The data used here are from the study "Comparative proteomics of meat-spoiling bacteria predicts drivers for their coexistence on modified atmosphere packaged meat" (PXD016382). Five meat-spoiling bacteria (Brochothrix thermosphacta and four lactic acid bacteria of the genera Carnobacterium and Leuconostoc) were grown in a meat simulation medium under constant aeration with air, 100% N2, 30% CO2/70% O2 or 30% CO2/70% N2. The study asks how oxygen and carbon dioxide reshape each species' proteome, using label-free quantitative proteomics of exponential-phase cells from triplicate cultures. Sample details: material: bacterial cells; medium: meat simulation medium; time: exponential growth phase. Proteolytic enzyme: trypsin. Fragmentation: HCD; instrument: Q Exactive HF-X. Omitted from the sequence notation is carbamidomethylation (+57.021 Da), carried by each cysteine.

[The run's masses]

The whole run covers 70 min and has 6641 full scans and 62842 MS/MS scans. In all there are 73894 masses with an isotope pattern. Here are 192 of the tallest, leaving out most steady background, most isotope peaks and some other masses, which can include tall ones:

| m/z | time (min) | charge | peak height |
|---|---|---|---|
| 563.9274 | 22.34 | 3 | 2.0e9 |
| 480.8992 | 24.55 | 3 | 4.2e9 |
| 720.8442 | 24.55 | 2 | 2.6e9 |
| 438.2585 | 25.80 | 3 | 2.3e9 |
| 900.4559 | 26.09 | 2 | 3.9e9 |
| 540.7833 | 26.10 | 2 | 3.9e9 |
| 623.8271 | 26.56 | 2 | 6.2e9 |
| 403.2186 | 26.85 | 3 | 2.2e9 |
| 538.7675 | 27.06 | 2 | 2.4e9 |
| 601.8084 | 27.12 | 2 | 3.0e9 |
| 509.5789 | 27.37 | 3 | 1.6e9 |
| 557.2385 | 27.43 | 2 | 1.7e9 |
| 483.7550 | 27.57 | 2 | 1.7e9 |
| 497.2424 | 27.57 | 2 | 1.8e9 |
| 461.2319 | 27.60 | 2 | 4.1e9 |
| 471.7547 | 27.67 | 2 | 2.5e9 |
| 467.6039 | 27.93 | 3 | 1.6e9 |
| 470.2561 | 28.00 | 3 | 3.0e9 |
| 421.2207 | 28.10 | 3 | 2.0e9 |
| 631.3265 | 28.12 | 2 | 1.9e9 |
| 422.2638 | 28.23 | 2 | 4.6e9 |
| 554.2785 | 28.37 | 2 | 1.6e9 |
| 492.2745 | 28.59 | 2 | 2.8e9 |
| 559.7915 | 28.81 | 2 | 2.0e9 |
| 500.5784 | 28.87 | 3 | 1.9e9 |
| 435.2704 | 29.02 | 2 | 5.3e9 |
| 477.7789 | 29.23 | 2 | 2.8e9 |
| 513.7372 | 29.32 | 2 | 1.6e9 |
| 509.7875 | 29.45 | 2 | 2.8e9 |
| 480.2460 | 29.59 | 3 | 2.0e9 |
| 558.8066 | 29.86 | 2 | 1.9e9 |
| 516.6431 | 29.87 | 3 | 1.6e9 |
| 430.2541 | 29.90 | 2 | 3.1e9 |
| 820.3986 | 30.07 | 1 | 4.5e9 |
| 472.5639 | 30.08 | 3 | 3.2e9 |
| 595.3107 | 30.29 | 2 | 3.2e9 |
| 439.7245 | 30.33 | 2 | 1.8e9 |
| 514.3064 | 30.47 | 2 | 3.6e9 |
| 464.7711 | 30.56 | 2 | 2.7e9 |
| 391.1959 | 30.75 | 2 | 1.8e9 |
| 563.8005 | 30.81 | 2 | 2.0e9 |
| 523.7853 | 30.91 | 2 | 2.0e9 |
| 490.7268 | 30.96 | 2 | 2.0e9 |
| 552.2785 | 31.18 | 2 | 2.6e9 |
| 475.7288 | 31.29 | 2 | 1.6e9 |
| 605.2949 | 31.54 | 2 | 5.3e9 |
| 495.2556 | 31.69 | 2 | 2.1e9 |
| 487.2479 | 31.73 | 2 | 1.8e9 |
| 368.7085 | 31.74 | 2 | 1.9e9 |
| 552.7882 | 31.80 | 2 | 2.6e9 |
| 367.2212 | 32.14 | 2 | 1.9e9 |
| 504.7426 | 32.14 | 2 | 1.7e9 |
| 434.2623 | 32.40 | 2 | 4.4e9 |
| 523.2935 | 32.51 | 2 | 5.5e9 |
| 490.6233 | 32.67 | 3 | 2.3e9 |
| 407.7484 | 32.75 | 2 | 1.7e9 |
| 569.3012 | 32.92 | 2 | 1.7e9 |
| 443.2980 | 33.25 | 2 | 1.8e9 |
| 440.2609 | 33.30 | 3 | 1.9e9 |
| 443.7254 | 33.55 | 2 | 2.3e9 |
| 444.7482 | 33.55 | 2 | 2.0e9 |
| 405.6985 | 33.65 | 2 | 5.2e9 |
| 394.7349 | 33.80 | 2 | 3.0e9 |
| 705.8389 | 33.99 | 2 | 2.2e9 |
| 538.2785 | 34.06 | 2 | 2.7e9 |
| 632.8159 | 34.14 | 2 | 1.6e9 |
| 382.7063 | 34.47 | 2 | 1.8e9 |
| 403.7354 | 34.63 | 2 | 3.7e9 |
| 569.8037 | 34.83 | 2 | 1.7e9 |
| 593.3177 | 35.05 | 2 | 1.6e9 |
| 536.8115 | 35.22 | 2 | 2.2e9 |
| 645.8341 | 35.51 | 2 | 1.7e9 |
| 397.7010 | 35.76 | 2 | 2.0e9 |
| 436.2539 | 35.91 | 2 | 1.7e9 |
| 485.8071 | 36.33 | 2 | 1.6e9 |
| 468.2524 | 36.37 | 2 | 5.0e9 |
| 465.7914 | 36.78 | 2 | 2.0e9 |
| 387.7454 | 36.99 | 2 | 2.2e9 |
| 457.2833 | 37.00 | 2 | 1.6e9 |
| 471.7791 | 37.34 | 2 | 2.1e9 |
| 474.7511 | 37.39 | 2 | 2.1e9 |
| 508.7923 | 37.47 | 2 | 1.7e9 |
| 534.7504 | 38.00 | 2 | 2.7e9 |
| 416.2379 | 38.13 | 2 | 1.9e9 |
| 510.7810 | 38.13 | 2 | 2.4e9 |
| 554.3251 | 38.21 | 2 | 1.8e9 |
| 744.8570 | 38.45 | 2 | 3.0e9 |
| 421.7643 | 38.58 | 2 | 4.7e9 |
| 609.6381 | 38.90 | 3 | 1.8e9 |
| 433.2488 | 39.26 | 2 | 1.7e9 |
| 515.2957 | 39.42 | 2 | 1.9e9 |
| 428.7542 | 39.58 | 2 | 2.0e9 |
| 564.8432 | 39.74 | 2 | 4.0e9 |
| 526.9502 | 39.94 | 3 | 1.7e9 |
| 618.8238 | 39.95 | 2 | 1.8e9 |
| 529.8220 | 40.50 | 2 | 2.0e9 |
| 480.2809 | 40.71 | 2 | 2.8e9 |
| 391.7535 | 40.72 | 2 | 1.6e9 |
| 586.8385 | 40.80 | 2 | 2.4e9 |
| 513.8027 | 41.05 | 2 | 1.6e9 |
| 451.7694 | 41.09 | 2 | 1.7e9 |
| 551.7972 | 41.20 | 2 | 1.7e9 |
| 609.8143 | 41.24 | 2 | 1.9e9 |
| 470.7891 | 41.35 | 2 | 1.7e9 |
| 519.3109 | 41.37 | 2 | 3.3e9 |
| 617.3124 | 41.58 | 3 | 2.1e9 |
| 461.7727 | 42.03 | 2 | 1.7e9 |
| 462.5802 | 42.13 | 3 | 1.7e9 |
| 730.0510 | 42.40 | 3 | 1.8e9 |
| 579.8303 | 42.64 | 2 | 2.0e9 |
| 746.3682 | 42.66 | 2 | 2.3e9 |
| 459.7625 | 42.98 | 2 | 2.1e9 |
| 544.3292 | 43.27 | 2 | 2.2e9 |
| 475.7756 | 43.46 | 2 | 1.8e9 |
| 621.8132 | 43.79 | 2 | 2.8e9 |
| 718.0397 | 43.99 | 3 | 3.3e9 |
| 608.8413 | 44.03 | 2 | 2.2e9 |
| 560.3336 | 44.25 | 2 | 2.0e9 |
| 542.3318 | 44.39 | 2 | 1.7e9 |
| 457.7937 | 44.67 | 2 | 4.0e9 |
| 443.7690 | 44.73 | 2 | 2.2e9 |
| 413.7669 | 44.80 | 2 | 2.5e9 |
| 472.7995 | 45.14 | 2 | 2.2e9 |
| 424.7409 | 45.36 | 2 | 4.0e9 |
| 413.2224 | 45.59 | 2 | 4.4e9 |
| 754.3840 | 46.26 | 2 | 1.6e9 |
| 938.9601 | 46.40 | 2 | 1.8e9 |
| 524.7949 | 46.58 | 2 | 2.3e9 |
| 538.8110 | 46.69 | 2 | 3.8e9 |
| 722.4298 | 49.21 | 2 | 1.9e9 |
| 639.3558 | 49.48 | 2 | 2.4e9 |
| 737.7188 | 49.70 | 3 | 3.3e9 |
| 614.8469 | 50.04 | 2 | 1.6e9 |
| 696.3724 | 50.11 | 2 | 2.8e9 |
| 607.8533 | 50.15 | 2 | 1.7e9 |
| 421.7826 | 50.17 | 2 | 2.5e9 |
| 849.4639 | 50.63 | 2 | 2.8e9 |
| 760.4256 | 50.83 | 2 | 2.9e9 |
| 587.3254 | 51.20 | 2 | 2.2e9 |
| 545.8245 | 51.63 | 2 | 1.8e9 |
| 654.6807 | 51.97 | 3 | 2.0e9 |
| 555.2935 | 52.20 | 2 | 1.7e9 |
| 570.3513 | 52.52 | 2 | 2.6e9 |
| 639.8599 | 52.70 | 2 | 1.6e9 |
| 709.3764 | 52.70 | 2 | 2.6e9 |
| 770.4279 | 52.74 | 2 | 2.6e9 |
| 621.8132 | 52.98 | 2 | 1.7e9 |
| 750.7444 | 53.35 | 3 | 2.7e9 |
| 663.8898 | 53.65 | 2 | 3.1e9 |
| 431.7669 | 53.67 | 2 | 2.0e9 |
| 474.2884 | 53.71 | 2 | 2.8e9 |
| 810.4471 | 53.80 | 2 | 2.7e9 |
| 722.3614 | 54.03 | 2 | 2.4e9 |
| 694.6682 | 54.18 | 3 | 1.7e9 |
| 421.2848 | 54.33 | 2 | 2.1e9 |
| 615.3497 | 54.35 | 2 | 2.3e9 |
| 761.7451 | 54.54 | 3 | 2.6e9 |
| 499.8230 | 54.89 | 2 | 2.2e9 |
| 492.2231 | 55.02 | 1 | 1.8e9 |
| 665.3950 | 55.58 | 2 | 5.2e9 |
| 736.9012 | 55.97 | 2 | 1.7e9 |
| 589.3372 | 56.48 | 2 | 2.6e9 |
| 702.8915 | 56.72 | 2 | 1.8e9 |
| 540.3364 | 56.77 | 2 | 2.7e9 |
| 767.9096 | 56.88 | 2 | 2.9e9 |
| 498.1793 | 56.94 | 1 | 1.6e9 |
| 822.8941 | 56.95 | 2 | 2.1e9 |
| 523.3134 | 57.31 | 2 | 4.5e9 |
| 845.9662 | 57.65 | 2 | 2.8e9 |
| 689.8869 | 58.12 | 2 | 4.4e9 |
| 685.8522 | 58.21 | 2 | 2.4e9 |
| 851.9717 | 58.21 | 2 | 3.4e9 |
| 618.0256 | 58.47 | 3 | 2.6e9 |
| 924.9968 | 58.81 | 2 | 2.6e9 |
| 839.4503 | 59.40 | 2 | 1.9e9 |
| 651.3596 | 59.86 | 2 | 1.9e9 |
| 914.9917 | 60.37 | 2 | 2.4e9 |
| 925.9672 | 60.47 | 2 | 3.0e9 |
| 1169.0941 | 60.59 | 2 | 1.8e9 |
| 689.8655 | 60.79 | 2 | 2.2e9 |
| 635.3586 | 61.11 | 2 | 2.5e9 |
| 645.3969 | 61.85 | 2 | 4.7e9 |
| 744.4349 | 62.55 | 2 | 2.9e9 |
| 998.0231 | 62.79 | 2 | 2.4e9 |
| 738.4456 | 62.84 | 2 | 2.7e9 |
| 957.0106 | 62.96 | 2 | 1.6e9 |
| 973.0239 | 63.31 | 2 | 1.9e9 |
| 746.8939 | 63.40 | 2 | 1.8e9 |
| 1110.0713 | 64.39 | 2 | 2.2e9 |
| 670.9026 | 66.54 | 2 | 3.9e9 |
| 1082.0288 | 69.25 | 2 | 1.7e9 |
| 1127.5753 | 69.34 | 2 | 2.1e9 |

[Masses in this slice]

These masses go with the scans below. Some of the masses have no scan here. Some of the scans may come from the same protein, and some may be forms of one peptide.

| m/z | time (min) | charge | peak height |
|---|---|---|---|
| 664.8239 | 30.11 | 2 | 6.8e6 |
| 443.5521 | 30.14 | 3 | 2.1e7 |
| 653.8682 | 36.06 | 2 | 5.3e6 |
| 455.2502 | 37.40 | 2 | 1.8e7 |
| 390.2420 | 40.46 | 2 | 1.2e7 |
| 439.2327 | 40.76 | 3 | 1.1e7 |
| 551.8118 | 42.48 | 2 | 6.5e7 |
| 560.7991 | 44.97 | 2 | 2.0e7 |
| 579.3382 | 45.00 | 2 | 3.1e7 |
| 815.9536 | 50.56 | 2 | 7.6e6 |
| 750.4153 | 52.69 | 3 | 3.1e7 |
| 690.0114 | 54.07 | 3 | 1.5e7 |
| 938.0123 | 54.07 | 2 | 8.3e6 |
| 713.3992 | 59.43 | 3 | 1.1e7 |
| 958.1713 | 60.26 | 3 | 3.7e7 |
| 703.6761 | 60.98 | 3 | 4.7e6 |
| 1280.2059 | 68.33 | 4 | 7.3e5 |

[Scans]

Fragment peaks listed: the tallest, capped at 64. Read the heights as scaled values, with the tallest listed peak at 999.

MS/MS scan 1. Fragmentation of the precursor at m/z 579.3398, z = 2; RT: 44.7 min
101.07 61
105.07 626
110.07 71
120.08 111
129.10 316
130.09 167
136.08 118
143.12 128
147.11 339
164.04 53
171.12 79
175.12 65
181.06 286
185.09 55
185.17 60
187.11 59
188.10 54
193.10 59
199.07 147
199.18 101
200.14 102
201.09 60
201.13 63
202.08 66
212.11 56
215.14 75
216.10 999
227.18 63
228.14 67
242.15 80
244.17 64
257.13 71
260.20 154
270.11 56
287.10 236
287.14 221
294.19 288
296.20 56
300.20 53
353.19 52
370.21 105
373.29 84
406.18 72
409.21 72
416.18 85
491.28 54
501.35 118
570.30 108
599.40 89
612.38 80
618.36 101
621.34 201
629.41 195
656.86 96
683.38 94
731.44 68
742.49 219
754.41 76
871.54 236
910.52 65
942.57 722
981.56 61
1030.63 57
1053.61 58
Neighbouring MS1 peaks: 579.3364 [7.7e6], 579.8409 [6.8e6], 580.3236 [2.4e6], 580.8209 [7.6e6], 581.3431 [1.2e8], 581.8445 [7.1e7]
Top hit: SQAEIQQILK
ID confidence: near certain
Next best: nothing close
Protein: tRNA pseudouridine synthase A (truA, A0AAW9JSE9)
Ion assignments:
| m/z | ion |
|---|---|
| 147.11 | y1 |
| 260.20 | y2 |
| 373.29 | y3 |
| 501.35 | y4 |
| 629.41 | y5 |
| 742.49 | y6 |
| 871.54 | y7 |
| 942.57 | y8 |
| 216.10 | b2 |
| 287.14 | b3 |
| 416.18 | b4 |
| 129.10 | y1-18 |
| 130.09 | y1-17 |
| 612.38 | y5-17 |
| 1053.61 | y9-17 |
| 199.07 | b2-17 |
| 270.11 | b3-17 |
| 188.10 | a2 |
| 199.18 | internal IL-28 |
| 201.09 | internal AE |
| 227.18 | internal IL |
| 242.15 | internal IQ |
| 257.13 | internal QQ |
| 370.21 | internal IQQ |
| 101.07 | imm Q |

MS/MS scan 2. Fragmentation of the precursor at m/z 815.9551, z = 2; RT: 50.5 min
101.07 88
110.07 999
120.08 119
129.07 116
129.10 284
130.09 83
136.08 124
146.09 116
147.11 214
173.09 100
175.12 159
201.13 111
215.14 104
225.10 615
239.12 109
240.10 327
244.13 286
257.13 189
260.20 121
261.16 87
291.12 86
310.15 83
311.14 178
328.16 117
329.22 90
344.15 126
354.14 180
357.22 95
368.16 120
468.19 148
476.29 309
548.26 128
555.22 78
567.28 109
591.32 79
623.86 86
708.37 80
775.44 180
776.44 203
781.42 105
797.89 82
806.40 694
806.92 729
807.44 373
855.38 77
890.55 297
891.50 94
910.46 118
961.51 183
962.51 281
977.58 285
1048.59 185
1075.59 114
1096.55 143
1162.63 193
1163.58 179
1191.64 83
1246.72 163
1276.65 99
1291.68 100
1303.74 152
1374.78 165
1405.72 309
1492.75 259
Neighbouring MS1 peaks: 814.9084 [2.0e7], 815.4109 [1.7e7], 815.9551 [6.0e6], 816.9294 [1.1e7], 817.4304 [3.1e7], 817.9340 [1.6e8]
Top hit: QQAGPTASPSGLYLLK
ID confidence: very likely
Next best: nothing close
Protein: tRNA pseudouridine synthase A (truA, A0AAW9JSE9)
Ion assignments:
| m/z | ion |
|---|---|
| 147.11 | y1 |
| 260.20 | y2 |
| 890.55 | y8 |
| 977.58 | y9 |
| 1246.72 | y12 |
| 623.86 | y12^2 |
| 1303.74 | y13 |
| 1374.78 | y14 |
| 257.13 | b2 |
| 328.16 | b3 |
| 129.10 | y1-18 |
| 130.09 | y1-17 |
| 239.12 | b2-18 |
| 240.10 | b2-17 |
| 310.15 | b3-18 |
| 311.14 | b3-17 |
| 368.16 | b4-17 |
| 101.07 | a1 |
| 807.44 | prec-17^2 |
| 136.08 | imm Y |
Probably mixed in: HSNESIADAIDSTLR, 2+, precursor 814.91. Ions: y1 175.12, b2 225.10, b4 468.19, y4 476.29, b5 555.22, y5 591.32, y7 775.44, y9 961.51

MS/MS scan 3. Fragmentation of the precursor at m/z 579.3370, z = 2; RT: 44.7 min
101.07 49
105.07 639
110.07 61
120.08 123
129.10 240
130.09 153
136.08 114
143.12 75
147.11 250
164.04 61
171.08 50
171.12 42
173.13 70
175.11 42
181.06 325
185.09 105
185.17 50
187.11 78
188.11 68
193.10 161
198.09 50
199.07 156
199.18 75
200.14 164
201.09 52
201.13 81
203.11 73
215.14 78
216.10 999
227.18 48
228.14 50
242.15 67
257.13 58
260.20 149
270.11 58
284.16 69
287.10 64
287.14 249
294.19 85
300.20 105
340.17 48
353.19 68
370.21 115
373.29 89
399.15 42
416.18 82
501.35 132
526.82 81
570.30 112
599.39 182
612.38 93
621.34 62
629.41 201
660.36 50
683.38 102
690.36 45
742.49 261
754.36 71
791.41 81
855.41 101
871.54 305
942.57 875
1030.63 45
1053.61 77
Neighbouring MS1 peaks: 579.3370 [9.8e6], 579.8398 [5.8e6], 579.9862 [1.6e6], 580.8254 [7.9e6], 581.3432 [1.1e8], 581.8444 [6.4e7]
Same precursor as scan 1 and at about the same time. Shared peaks include that scan's y1, y2, y3, y4, y5, y6, y7 and y8.
Top hit: SQAEIQQILK
ID confidence: near certain
Next best: nothing close
Protein: tRNA pseudouridine synthase A (truA, A0AAW9JSE9)
Ion assignments:
| m/z | ion |
|---|---|
| 147.11 | y1 |
| 260.20 | y2 |
| 373.29 | y3 |
| 501.35 | y4 |
| 629.41 | y5 |
| 742.49 | y6 |
| 871.54 | y7 |
| 942.57 | y8 |
| 216.10 | b2 |
| 287.14 | b3 |
| 416.18 | b4 |
| 129.10 | y1-18 |
| 130.09 | y1-17 |
| 612.38 | y5-17 |
| 1053.61 | y9-17 |
| 526.82 | y9-18^2 |
| 198.09 | b2-18 |
| 199.07 | b2-17 |
| 270.11 | b3-17 |
| 399.15 | b4-17 |
| 188.11 | a2 |
| 199.18 | internal IL-28 |
| 201.09 | internal AE |
| 227.18 | internal IL |
| 242.15 | internal IQ |
| 257.13 | internal QQ |
| 370.21 | internal IQQ |
| 101.07 | imm Q |

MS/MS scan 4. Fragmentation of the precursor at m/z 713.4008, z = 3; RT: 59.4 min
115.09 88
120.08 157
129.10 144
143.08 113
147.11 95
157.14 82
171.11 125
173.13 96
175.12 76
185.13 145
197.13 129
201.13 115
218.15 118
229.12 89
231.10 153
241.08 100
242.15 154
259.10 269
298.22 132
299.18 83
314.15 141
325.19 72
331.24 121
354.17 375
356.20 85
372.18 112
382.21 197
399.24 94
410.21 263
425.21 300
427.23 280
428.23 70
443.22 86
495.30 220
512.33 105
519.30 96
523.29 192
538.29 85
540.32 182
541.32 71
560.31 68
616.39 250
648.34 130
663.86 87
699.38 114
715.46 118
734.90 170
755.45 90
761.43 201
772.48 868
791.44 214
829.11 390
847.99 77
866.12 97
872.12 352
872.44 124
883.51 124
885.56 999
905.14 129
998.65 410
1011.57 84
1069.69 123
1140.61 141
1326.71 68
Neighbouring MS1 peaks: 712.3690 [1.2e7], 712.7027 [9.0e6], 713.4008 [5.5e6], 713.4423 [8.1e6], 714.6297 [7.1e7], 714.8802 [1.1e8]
Top hit: EELAILAASVEQQSSHILAK via the M+1 peak
ID confidence: near certain
Next best: nothing close
Protein: Cd(2+)-exporting ATPase (RAK27_01895, A0AAW9K528)
Ion assignments:
| m/z | ion |
|---|---|
| 147.11 | y1 |
| 218.15 | y2 |
| 331.24 | y3 |
| 755.45 | y7 |
| 883.51 | y8 |
| 1011.57 | y9 |
| 1140.61 | y10 |
| 1326.71 | y12 |
| 663.86 | y12^2 |
| 699.38 | y13^2 |
| 734.90 | y14^2 |
| 791.44 | y15^2 |
| 847.99 | y16^2 |
| 259.10 | b2 |
| 372.18 | b3 |
| 443.22 | b4 |
| 129.10 | y1-18 |
| 201.13 | y2-17 |
| 241.08 | b2-18 |
| 354.17 | b3-18 |
| 425.21 | b4-18 |
| 538.29 | b5-18 |
| 231.10 | a2 |
| 298.22 | internal LAI |

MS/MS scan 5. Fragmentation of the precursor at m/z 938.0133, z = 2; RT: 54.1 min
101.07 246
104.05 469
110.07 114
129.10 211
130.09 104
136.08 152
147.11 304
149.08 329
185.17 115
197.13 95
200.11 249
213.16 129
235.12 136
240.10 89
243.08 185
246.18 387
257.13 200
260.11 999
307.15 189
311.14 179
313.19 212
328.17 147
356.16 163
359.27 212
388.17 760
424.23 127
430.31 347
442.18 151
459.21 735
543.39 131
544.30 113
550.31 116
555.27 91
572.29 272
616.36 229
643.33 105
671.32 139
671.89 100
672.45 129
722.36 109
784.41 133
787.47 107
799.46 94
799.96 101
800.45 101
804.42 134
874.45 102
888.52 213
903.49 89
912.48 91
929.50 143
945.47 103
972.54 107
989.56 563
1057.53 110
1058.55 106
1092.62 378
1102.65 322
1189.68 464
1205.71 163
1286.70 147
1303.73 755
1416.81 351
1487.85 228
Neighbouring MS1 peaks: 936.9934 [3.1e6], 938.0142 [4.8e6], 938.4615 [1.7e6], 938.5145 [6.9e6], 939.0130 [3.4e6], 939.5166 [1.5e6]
Top hit: MQQALNSLTTDEIAIVK
ID confidence: near certain
Next best: nothing close
Protein: tRNA pseudouridine synthase A (truA, A0AAW9JSE9)
Ion assignments:
| m/z | ion |
|---|---|
| 147.11 | y1 |
| 246.18 | y2 |
| 359.27 | y3 |
| 430.31 | y4 |
| 543.39 | y5 |
| 787.47 | y7 |
| 888.52 | y8 |
| 989.56 | y9 |
| 1102.65 | y10 |
| 1189.68 | y11 |
| 1303.73 | y12 |
| 1416.81 | y13 |
| 1487.85 | y14 |
| 260.11 | b2 |
| 388.17 | b3 |
| 459.21 | b4 |
| 572.29 | b5 |
| 129.10 | y1-18 |
| 130.09 | y1-17 |
| 972.54 | y9-17 |
| 1286.70 | y12-17 |
| 799.46 | y15-18^2 |
| 243.08 | b2-17 |
| 442.18 | b4-17 |
| 555.27 | b5-17 |
| 544.30 | a5 |
| 929.50 | prec-17^2 |
| 185.17 | internal IV-28 |
| 200.11 | internal QA |
| 213.16 | internal IV |
| 257.13 | internal QQ |
| 313.19 | internal QAL |
| 328.17 | internal QQA |
| 101.07 | imm Q |
| 104.05 | imm M |
| 799.96 | y15-18^2+i |
Probably mixed in: IYEQHLGAIDLYLTAR, 2+, precursor 938.52. Ions: b5 671.32, b6 784.41, b8 912.48, y10 1092.62, y11 1205.71

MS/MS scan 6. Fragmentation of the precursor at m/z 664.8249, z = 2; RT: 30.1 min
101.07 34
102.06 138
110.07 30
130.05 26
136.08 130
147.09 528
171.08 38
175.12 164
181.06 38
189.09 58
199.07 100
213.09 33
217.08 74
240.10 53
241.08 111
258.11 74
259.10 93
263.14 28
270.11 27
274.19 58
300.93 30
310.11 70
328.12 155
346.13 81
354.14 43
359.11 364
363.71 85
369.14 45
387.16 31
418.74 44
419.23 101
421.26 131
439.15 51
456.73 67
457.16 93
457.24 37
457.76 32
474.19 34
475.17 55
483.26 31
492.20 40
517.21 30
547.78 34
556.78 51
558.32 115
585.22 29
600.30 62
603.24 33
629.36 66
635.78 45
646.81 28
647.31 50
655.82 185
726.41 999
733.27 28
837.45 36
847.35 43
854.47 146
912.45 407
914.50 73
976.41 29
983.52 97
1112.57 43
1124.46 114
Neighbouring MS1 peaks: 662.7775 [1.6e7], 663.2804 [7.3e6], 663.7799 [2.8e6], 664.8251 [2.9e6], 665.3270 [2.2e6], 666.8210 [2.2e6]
Top hit: ESEEQPAHFVR
ID confidence: near certain
Next best: nothing close
Protein: Cd(2+)-exporting ATPase (RAK27_01895, A0AAW9K528)
Ion assignments:
| m/z | ion |
|---|---|
| 175.12 | y1 |
| 274.19 | y2 |
| 421.26 | y3 |
| 558.32 | y4 |
| 629.36 | y5 |
| 726.41 | y6 |
| 363.71 | y6^2 |
| 854.47 | y7 |
| 983.52 | y8 |
| 1112.57 | y9 |
| 556.78 | y9^2 |
| 600.30 | y10^2 |
| 217.08 | b2 |
| 346.13 | b3 |
| 475.17 | b4 |
| 603.24 | b5 |
| 837.45 | y7-17 |
| 419.23 | y7-17^2 |
| 483.26 | y8-18^2 |
| 547.78 | y9-18^2 |
| 199.07 | b2-18 |
| 328.12 | b3-18 |
| 457.16 | b4-18 |
| 585.22 | b5-18 |
| 102.06 | a1 |
| 189.09 | a2 |
| 655.82 | prec-18^2 |
| 240.10 | internal EQ-18 |
| 241.08 | internal EE-18 |
| 258.11 | internal EQ |
| 259.10 | internal EE |
| 369.14 | internal EEQ-18 |
| 387.16 | internal EEQ |
| 474.19 | internal SEEQ |
| 101.07 | imm Q |
| 110.07 | imm H |

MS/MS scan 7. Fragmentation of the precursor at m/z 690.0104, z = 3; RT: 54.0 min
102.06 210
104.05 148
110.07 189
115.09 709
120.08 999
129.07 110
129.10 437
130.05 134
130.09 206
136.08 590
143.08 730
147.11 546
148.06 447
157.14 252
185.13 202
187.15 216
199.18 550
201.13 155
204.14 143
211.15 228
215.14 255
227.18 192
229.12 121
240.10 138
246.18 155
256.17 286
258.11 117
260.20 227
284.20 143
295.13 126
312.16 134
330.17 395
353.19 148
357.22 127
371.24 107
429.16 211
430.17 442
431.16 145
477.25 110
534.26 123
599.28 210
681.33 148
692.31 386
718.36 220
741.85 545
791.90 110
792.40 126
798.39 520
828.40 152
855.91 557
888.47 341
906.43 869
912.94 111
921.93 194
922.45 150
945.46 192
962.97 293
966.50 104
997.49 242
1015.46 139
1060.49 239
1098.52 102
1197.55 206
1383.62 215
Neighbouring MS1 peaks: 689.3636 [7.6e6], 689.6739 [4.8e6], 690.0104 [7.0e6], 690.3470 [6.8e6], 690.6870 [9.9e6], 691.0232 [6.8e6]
Top hit: AALTDIVGEHDFSSFCAVK via the M+1 peak
ID confidence: near certain
Next best: nothing close
Protein: tRNA pseudouridine synthase A (truA, A0AAW9JSE9)
Ion assignments:
| m/z | ion |
|---|---|
| 147.11 | y1 |
| 246.18 | y2 |
| 477.25 | y4 |
| 798.39 | y7 |
| 945.46 | y8 |
| 1060.49 | y9 |
| 1197.55 | y10 |
| 599.28 | y10^2 |
| 1383.62 | y12 |
| 692.31 | y12^2 |
| 741.85 | y13^2 |
| 855.91 | y15^2 |
| 906.43 | y16^2 |
| 962.97 | y17^2 |
| 143.08 | b2 |
| 256.17 | b3 |
| 357.22 | b4 |
| 129.10 | y1-18 |
| 130.09 | y1-17 |
| 115.09 | a2 |
| 157.14 | internal AL-28 |
| 185.13 | internal AL |
| 187.15 | internal LT-28 |
| 201.13 | internal DI-28 |
| 215.14 | internal LT |
| 229.12 | internal DI |
| 312.16 | internal LTD-18 |
| 330.17 | internal LTD |
| 102.06 | imm E |
| 110.07 | imm H |
| 120.08 | imm F |

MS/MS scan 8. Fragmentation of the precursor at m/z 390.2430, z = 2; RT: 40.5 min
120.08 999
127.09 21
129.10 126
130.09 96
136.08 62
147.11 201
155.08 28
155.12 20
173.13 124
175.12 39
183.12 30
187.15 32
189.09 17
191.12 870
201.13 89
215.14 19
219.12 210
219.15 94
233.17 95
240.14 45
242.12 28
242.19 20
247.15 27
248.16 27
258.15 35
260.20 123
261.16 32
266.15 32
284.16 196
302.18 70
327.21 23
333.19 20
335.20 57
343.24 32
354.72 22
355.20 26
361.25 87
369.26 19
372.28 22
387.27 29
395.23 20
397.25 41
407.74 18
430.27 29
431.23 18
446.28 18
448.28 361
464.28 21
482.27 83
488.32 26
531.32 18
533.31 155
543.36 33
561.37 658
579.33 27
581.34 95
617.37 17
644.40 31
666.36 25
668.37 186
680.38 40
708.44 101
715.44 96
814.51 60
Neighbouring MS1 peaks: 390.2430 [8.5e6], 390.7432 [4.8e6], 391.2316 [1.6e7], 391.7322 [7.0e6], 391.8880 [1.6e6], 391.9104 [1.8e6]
Top hit: AFISTIK
ID confidence: near certain
Next best: nothing close
Protein: Dihydrofolate reductase family protein (RAK27_06735, A0AAW9JXI2)
Ion assignments:
| m/z | ion |
|---|---|
| 147.11 | y1 |
| 260.20 | y2 |
| 361.25 | y3 |
| 448.28 | y4 |
| 561.37 | y5 |
| 708.44 | y6 |
| 354.72 | y6^2 |
| 219.12 | b2 |
| 129.10 | y1-18 |
| 130.09 | y1-17 |
| 242.19 | y2-18 |
| 343.24 | y3-18 |
| 430.27 | y4-18 |
| 191.12 | a2 |
| 173.13 | internal IS-28 |
| 183.12 | internal IS-18 |
| 187.15 | internal TI-28 |
| 189.09 | internal ST |
| 201.13 | internal IS |
| 215.14 | internal TI |
| 233.17 | internal FI-28 |
| 261.16 | internal FI |
| 284.16 | internal IST-18 |
| 302.18 | internal IST |
| 120.08 | imm F |

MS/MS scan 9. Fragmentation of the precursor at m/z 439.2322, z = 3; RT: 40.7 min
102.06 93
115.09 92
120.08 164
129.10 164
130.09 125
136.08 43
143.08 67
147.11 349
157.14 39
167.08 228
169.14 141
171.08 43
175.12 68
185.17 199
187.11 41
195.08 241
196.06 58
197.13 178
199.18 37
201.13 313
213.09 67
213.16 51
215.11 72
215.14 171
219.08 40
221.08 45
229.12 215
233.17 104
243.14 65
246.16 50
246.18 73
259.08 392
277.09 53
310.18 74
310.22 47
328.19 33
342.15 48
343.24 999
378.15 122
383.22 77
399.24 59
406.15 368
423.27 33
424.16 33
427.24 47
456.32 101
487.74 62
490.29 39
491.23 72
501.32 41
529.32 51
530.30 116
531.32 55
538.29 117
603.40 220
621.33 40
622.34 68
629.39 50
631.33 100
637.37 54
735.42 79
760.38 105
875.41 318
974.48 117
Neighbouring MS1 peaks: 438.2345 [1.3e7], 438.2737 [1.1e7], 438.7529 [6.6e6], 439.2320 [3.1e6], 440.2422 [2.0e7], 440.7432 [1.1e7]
Top hit: VEIVDETFHAR
ID confidence: near certain
Next best: nothing close
Protein: tRNA pseudouridine synthase A (truA, A0AAW9JSE9)
Ion assignments:
| m/z | ion |
|---|---|
| 175.12 | y1 |
| 246.16 | y2 |
| 383.22 | y3 |
| 631.33 | y5 |
| 760.38 | y6 |
| 875.41 | y7 |
| 974.48 | y8 |
| 487.74 | y8^2 |
| 229.12 | b2 |
| 423.27 | b4-18 |
| 538.29 | b5-18 |
| 201.13 | a2 |
| 328.19 | internal IVD |
| 102.06 | imm E |
| 120.08 | imm F |

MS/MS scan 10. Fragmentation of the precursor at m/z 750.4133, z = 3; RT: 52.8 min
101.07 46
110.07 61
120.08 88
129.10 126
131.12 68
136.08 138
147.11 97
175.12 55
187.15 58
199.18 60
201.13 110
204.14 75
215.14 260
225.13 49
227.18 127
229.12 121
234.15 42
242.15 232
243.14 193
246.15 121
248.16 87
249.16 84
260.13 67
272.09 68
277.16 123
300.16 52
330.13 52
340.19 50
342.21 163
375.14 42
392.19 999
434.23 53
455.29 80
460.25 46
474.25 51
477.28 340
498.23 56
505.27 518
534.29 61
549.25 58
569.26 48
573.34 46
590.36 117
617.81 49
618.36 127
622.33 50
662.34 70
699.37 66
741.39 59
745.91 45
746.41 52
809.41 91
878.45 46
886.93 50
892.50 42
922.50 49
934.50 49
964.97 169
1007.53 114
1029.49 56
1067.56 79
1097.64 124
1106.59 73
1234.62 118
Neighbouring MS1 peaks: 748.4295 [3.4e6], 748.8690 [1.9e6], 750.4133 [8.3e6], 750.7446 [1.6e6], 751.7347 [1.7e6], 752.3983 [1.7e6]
Top hit: TGTLTNGILAVDTIHSTATFSK via the M+1 peak
ID confidence: likely
Next best: TGTLTN(deam)GILAVDTIHSTATFSK - long shot
The 1 Da shift has two readings: isotope or deamidation.
Protein: Cd(2+)-exporting ATPase (RAK27_01895, A0AAW9K528)
Ion assignments (top candidate):
| m/z | ion |
|---|---|
| 147.11 | y1 |
| 234.15 | y2 |
| 277.16 | y5^2 |
| 741.39 | y7 |
| 878.45 | y8 |
| 745.91 | y14^2 |
| 260.13 | b3 |
| 934.50 | b19^2 |
| 129.10 | y1-18 |
| 110.07 | imm H |
| 120.08 | imm F |
| 746.41 | y14^2+i |

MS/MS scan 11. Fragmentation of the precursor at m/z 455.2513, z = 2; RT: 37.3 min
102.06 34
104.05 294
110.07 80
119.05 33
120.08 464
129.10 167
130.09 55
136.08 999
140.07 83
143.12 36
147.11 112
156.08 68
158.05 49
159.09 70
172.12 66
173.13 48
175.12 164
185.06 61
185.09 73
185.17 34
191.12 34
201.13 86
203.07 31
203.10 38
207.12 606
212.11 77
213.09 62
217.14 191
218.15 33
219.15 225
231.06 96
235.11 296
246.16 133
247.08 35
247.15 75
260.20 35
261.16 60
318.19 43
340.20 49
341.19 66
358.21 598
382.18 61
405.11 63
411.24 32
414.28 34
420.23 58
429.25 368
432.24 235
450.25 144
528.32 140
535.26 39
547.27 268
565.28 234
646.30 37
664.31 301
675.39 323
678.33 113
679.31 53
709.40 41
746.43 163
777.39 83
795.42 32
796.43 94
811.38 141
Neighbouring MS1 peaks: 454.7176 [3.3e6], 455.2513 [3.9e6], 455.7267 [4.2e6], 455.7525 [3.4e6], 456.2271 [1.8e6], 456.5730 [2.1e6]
Top hit: YAFVAPNK
ID confidence: near certain
Next best: nothing close
Protein: Cd(2+)-exporting ATPase (RAK27_01895, A0AAW9K528)
Ion assignments:
| m/z | ion |
|---|---|
| 147.11 | y1 |
| 261.16 | y2 |
| 358.21 | y3 |
| 429.25 | y4 |
| 528.32 | y5 |
| 675.39 | y6 |
| 746.43 | y7 |
| 235.11 | b2 |
| 382.18 | b3 |
| 129.10 | y1-18 |
| 130.09 | y1-17 |
| 340.20 | y3-18 |
| 341.19 | y3-17 |
| 411.24 | y4-18 |
| 207.12 | a2 |
| 212.11 | internal PN |
| 219.15 | internal FV-28 |
| 247.15 | internal FV |
| 318.19 | internal AFV |
| 120.08 | imm F |
| 136.08 | imm Y |
Probably mixed in: MLEDCLK, 2+, precursor 454.72. Ions: y2 260.20, y3 420.23, y4 535.26, y5 664.31, y6 777.39

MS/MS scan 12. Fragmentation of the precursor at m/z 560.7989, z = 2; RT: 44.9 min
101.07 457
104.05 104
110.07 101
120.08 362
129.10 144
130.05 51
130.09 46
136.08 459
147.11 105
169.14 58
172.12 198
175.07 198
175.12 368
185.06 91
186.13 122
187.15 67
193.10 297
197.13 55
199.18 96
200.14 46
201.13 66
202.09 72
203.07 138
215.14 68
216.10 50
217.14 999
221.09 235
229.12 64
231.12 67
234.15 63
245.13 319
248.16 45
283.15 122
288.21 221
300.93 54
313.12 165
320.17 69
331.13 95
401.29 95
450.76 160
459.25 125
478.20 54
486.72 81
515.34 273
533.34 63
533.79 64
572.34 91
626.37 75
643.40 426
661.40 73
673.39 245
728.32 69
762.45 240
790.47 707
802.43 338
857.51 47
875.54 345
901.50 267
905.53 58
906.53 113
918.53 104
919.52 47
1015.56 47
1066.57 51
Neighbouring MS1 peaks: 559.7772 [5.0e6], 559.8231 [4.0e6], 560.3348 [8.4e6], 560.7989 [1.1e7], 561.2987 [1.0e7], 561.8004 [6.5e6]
Top hit: DSQFQNIIR
ID confidence: near certain
Next best: nothing close
Protein: Cd(2+)-exporting ATPase (RAK27_01895, A0AAW9K528)
Ion assignments:
| m/z | ion |
|---|---|
| 175.12 | y1 |
| 288.21 | y2 |
| 401.29 | y3 |
| 515.34 | y4 |
| 643.40 | y5 |
| 790.47 | y6 |
| 918.53 | y7 |
| 203.07 | b2 |
| 331.13 | b3 |
| 478.20 | b4 |
| 626.37 | y5-17 |
| 901.50 | y7-17 |
| 185.06 | b2-18 |
| 313.12 | b3-18 |
| 175.07 | a2 |
| 101.07 | imm Q |
| 120.08 | imm F |

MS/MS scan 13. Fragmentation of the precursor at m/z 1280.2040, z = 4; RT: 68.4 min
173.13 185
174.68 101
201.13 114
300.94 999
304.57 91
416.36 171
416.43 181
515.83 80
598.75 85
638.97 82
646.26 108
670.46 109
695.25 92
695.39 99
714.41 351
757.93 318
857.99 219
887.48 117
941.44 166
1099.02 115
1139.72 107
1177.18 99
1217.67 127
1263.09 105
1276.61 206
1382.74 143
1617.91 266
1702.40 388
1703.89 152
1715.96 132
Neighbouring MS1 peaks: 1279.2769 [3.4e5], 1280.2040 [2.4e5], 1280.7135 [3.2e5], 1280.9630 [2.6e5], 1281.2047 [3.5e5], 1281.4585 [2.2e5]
Top hit: none found

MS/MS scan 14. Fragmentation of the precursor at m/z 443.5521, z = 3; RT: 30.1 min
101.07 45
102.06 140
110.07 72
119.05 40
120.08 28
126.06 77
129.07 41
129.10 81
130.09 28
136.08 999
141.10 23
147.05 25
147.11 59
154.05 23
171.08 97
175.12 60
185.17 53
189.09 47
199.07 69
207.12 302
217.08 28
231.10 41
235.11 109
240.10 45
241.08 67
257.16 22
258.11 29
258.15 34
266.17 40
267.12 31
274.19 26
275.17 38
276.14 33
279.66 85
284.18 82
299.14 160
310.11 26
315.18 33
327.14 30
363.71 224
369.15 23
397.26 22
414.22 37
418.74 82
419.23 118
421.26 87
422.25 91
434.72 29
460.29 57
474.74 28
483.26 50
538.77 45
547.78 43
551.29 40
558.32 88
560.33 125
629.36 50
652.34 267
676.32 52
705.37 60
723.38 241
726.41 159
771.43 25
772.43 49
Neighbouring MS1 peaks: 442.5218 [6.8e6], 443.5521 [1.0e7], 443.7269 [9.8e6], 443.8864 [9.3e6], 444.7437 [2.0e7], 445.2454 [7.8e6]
Same neutral mass as scan 6, at another charge and at about the same time. The peaks in common include that scan's b2, y1, y2, y3, y4, y5, y6 and y6^2.
Top hit: ESEEQPAHFVR
ID confidence: near certain
Next best: nothing close
Protein: Cd(2+)-exporting ATPase (RAK27_01895, A0AAW9K528)
Ion assignments:
| m/z | ion |
|---|---|
| 175.12 | y1 |
| 274.19 | y2 |
| 421.26 | y3 |
| 558.32 | y4 |
| 279.66 | y4^2 |
| 629.36 | y5 |
| 315.18 | y5^2 |
| 726.41 | y6 |
| 363.71 | y6^2 |
| 217.08 | b2 |
| 257.16 | y2-17 |
| 419.23 | y7-17^2 |
| 483.26 | y8-18^2 |
| 547.78 | y9-18^2 |
| 199.07 | b2-18 |
| 102.06 | a1 |
| 189.09 | a2 |
| 101.07 | imm Q |
| 110.07 | imm H |
| 120.08 | imm F |

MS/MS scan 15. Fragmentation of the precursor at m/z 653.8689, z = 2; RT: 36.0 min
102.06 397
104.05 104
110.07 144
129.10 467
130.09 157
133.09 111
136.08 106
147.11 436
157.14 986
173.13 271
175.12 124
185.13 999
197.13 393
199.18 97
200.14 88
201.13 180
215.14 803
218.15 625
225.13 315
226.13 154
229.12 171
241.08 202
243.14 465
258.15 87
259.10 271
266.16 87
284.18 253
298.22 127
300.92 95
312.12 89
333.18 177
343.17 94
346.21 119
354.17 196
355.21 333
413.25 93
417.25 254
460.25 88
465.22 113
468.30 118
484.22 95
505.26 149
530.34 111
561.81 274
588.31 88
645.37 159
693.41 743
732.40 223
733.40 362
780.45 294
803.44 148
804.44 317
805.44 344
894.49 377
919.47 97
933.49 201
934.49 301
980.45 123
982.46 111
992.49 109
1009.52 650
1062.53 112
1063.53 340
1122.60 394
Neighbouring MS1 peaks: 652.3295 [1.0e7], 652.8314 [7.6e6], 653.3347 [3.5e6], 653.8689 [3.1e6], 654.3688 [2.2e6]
Top hit: ALLDNSPQIAHK
ID confidence: near certain
Next best: nothing close
Protein: Cd(2+)-exporting ATPase (RAK27_01895, A0AAW9K528)
Ion assignments:
| m/z | ion |
|---|---|
| 147.11 | y1 |
| 284.18 | y2 |
| 355.21 | y3 |
| 468.30 | y4 |
| 693.41 | y6 |
| 780.45 | y7 |
| 894.49 | y8 |
| 1009.52 | y9 |
| 505.26 | y9^2 |
| 1122.60 | y10 |
| 561.81 | y10^2 |
| 185.13 | b2 |
| 298.22 | b3 |
| 413.25 | b4 |
| 129.10 | y1-18 |
| 130.09 | y1-17 |
| 266.16 | y2-18 |
| 992.49 | y9-17 |
| 157.14 | a2 |
| 201.13 | internal LD-28 |
| 229.12 | internal LD |
| 343.17 | internal LDN |
| 110.07 | imm H |
Probably mixed in: ELEEASDIAQAK, 2+, precursor 652.33. Ions: y2 218.15, b2 243.14, y3 346.21, y4 417.25, y5 530.34, y6 645.37, y7 732.40, y8 803.44

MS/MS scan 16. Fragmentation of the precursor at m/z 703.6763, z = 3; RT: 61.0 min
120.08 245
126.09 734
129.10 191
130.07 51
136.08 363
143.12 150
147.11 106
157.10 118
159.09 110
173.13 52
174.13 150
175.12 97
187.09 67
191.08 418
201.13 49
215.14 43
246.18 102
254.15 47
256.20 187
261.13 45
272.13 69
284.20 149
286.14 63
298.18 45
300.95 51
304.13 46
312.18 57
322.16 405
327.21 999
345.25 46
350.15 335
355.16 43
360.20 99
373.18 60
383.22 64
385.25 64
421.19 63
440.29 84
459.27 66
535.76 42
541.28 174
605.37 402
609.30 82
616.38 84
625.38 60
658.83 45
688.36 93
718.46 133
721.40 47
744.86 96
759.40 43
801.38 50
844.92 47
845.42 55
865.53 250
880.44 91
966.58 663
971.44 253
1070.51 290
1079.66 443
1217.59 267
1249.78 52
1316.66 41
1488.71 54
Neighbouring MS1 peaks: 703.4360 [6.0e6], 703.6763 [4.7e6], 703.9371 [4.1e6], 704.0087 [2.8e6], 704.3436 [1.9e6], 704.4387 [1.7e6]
Top hit: not identified

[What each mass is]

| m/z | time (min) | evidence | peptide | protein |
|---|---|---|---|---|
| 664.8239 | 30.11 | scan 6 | ESEEQPAHFVR | Cd(2+)-exporting ATPase (A0AAW9K528) |
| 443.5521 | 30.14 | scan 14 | ESEEQPAHFVR | Cd(2+)-exporting ATPase (A0AAW9K528) |
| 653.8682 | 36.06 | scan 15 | ALLDNSPQIAHK | Cd(2+)-exporting ATPase (A0AAW9K528) |
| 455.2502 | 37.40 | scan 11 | YAFVAPNK | Cd(2+)-exporting ATPase (A0AAW9K528) |
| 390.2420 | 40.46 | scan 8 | AFISTIK | Dihydrofolate reductase family protein (A0AAW9JXI2) |
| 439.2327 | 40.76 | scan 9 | VEIVDETFHAR | truA |
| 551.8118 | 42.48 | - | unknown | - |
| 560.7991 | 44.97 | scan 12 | DSQFQNIIR | Cd(2+)-exporting ATPase (A0AAW9K528) |
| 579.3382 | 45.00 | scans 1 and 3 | SQAEIQQILK | truA |
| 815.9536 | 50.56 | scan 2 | QQAGPTASPSGLYLLK | truA |
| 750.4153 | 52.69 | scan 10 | TGTLTNGILAVDTIHSTATFSK via the M+1 peak (uncertain) | Cd(2+)-exporting ATPase (A0AAW9K528) |
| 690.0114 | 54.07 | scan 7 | AALTDIVGEHDFSSFCAVK via the M+1 peak | truA |
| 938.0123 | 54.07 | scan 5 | MQQALNSLTTDEIAIVK | truA |
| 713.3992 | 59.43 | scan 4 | EELAILAASVEQQSSHILAK via the M+1 peak | Cd(2+)-exporting ATPase (A0AAW9K528) |
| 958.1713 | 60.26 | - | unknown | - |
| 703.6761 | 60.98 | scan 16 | unknown | - |
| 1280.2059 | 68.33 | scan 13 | unknown | - |

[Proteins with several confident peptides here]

- Scans 1, 2, 3, 5, 7 and 9: 5 peptides of tRNA pseudouridine synthase A (truA, A0AAW9JSE9). These scans cover residues 78-105, 145-163, 231-246 and 251-260 of its 272 residues.
- Scans 4, 6, 10, 11, 12, 14 and 15: 6 peptides of Cd(2+)-exporting ATPase (RAK27_01895, A0AAW9K528). These scans cover residues 107-118, 200-208, 212-222, 306-347 and 386-393 of its 602 residues.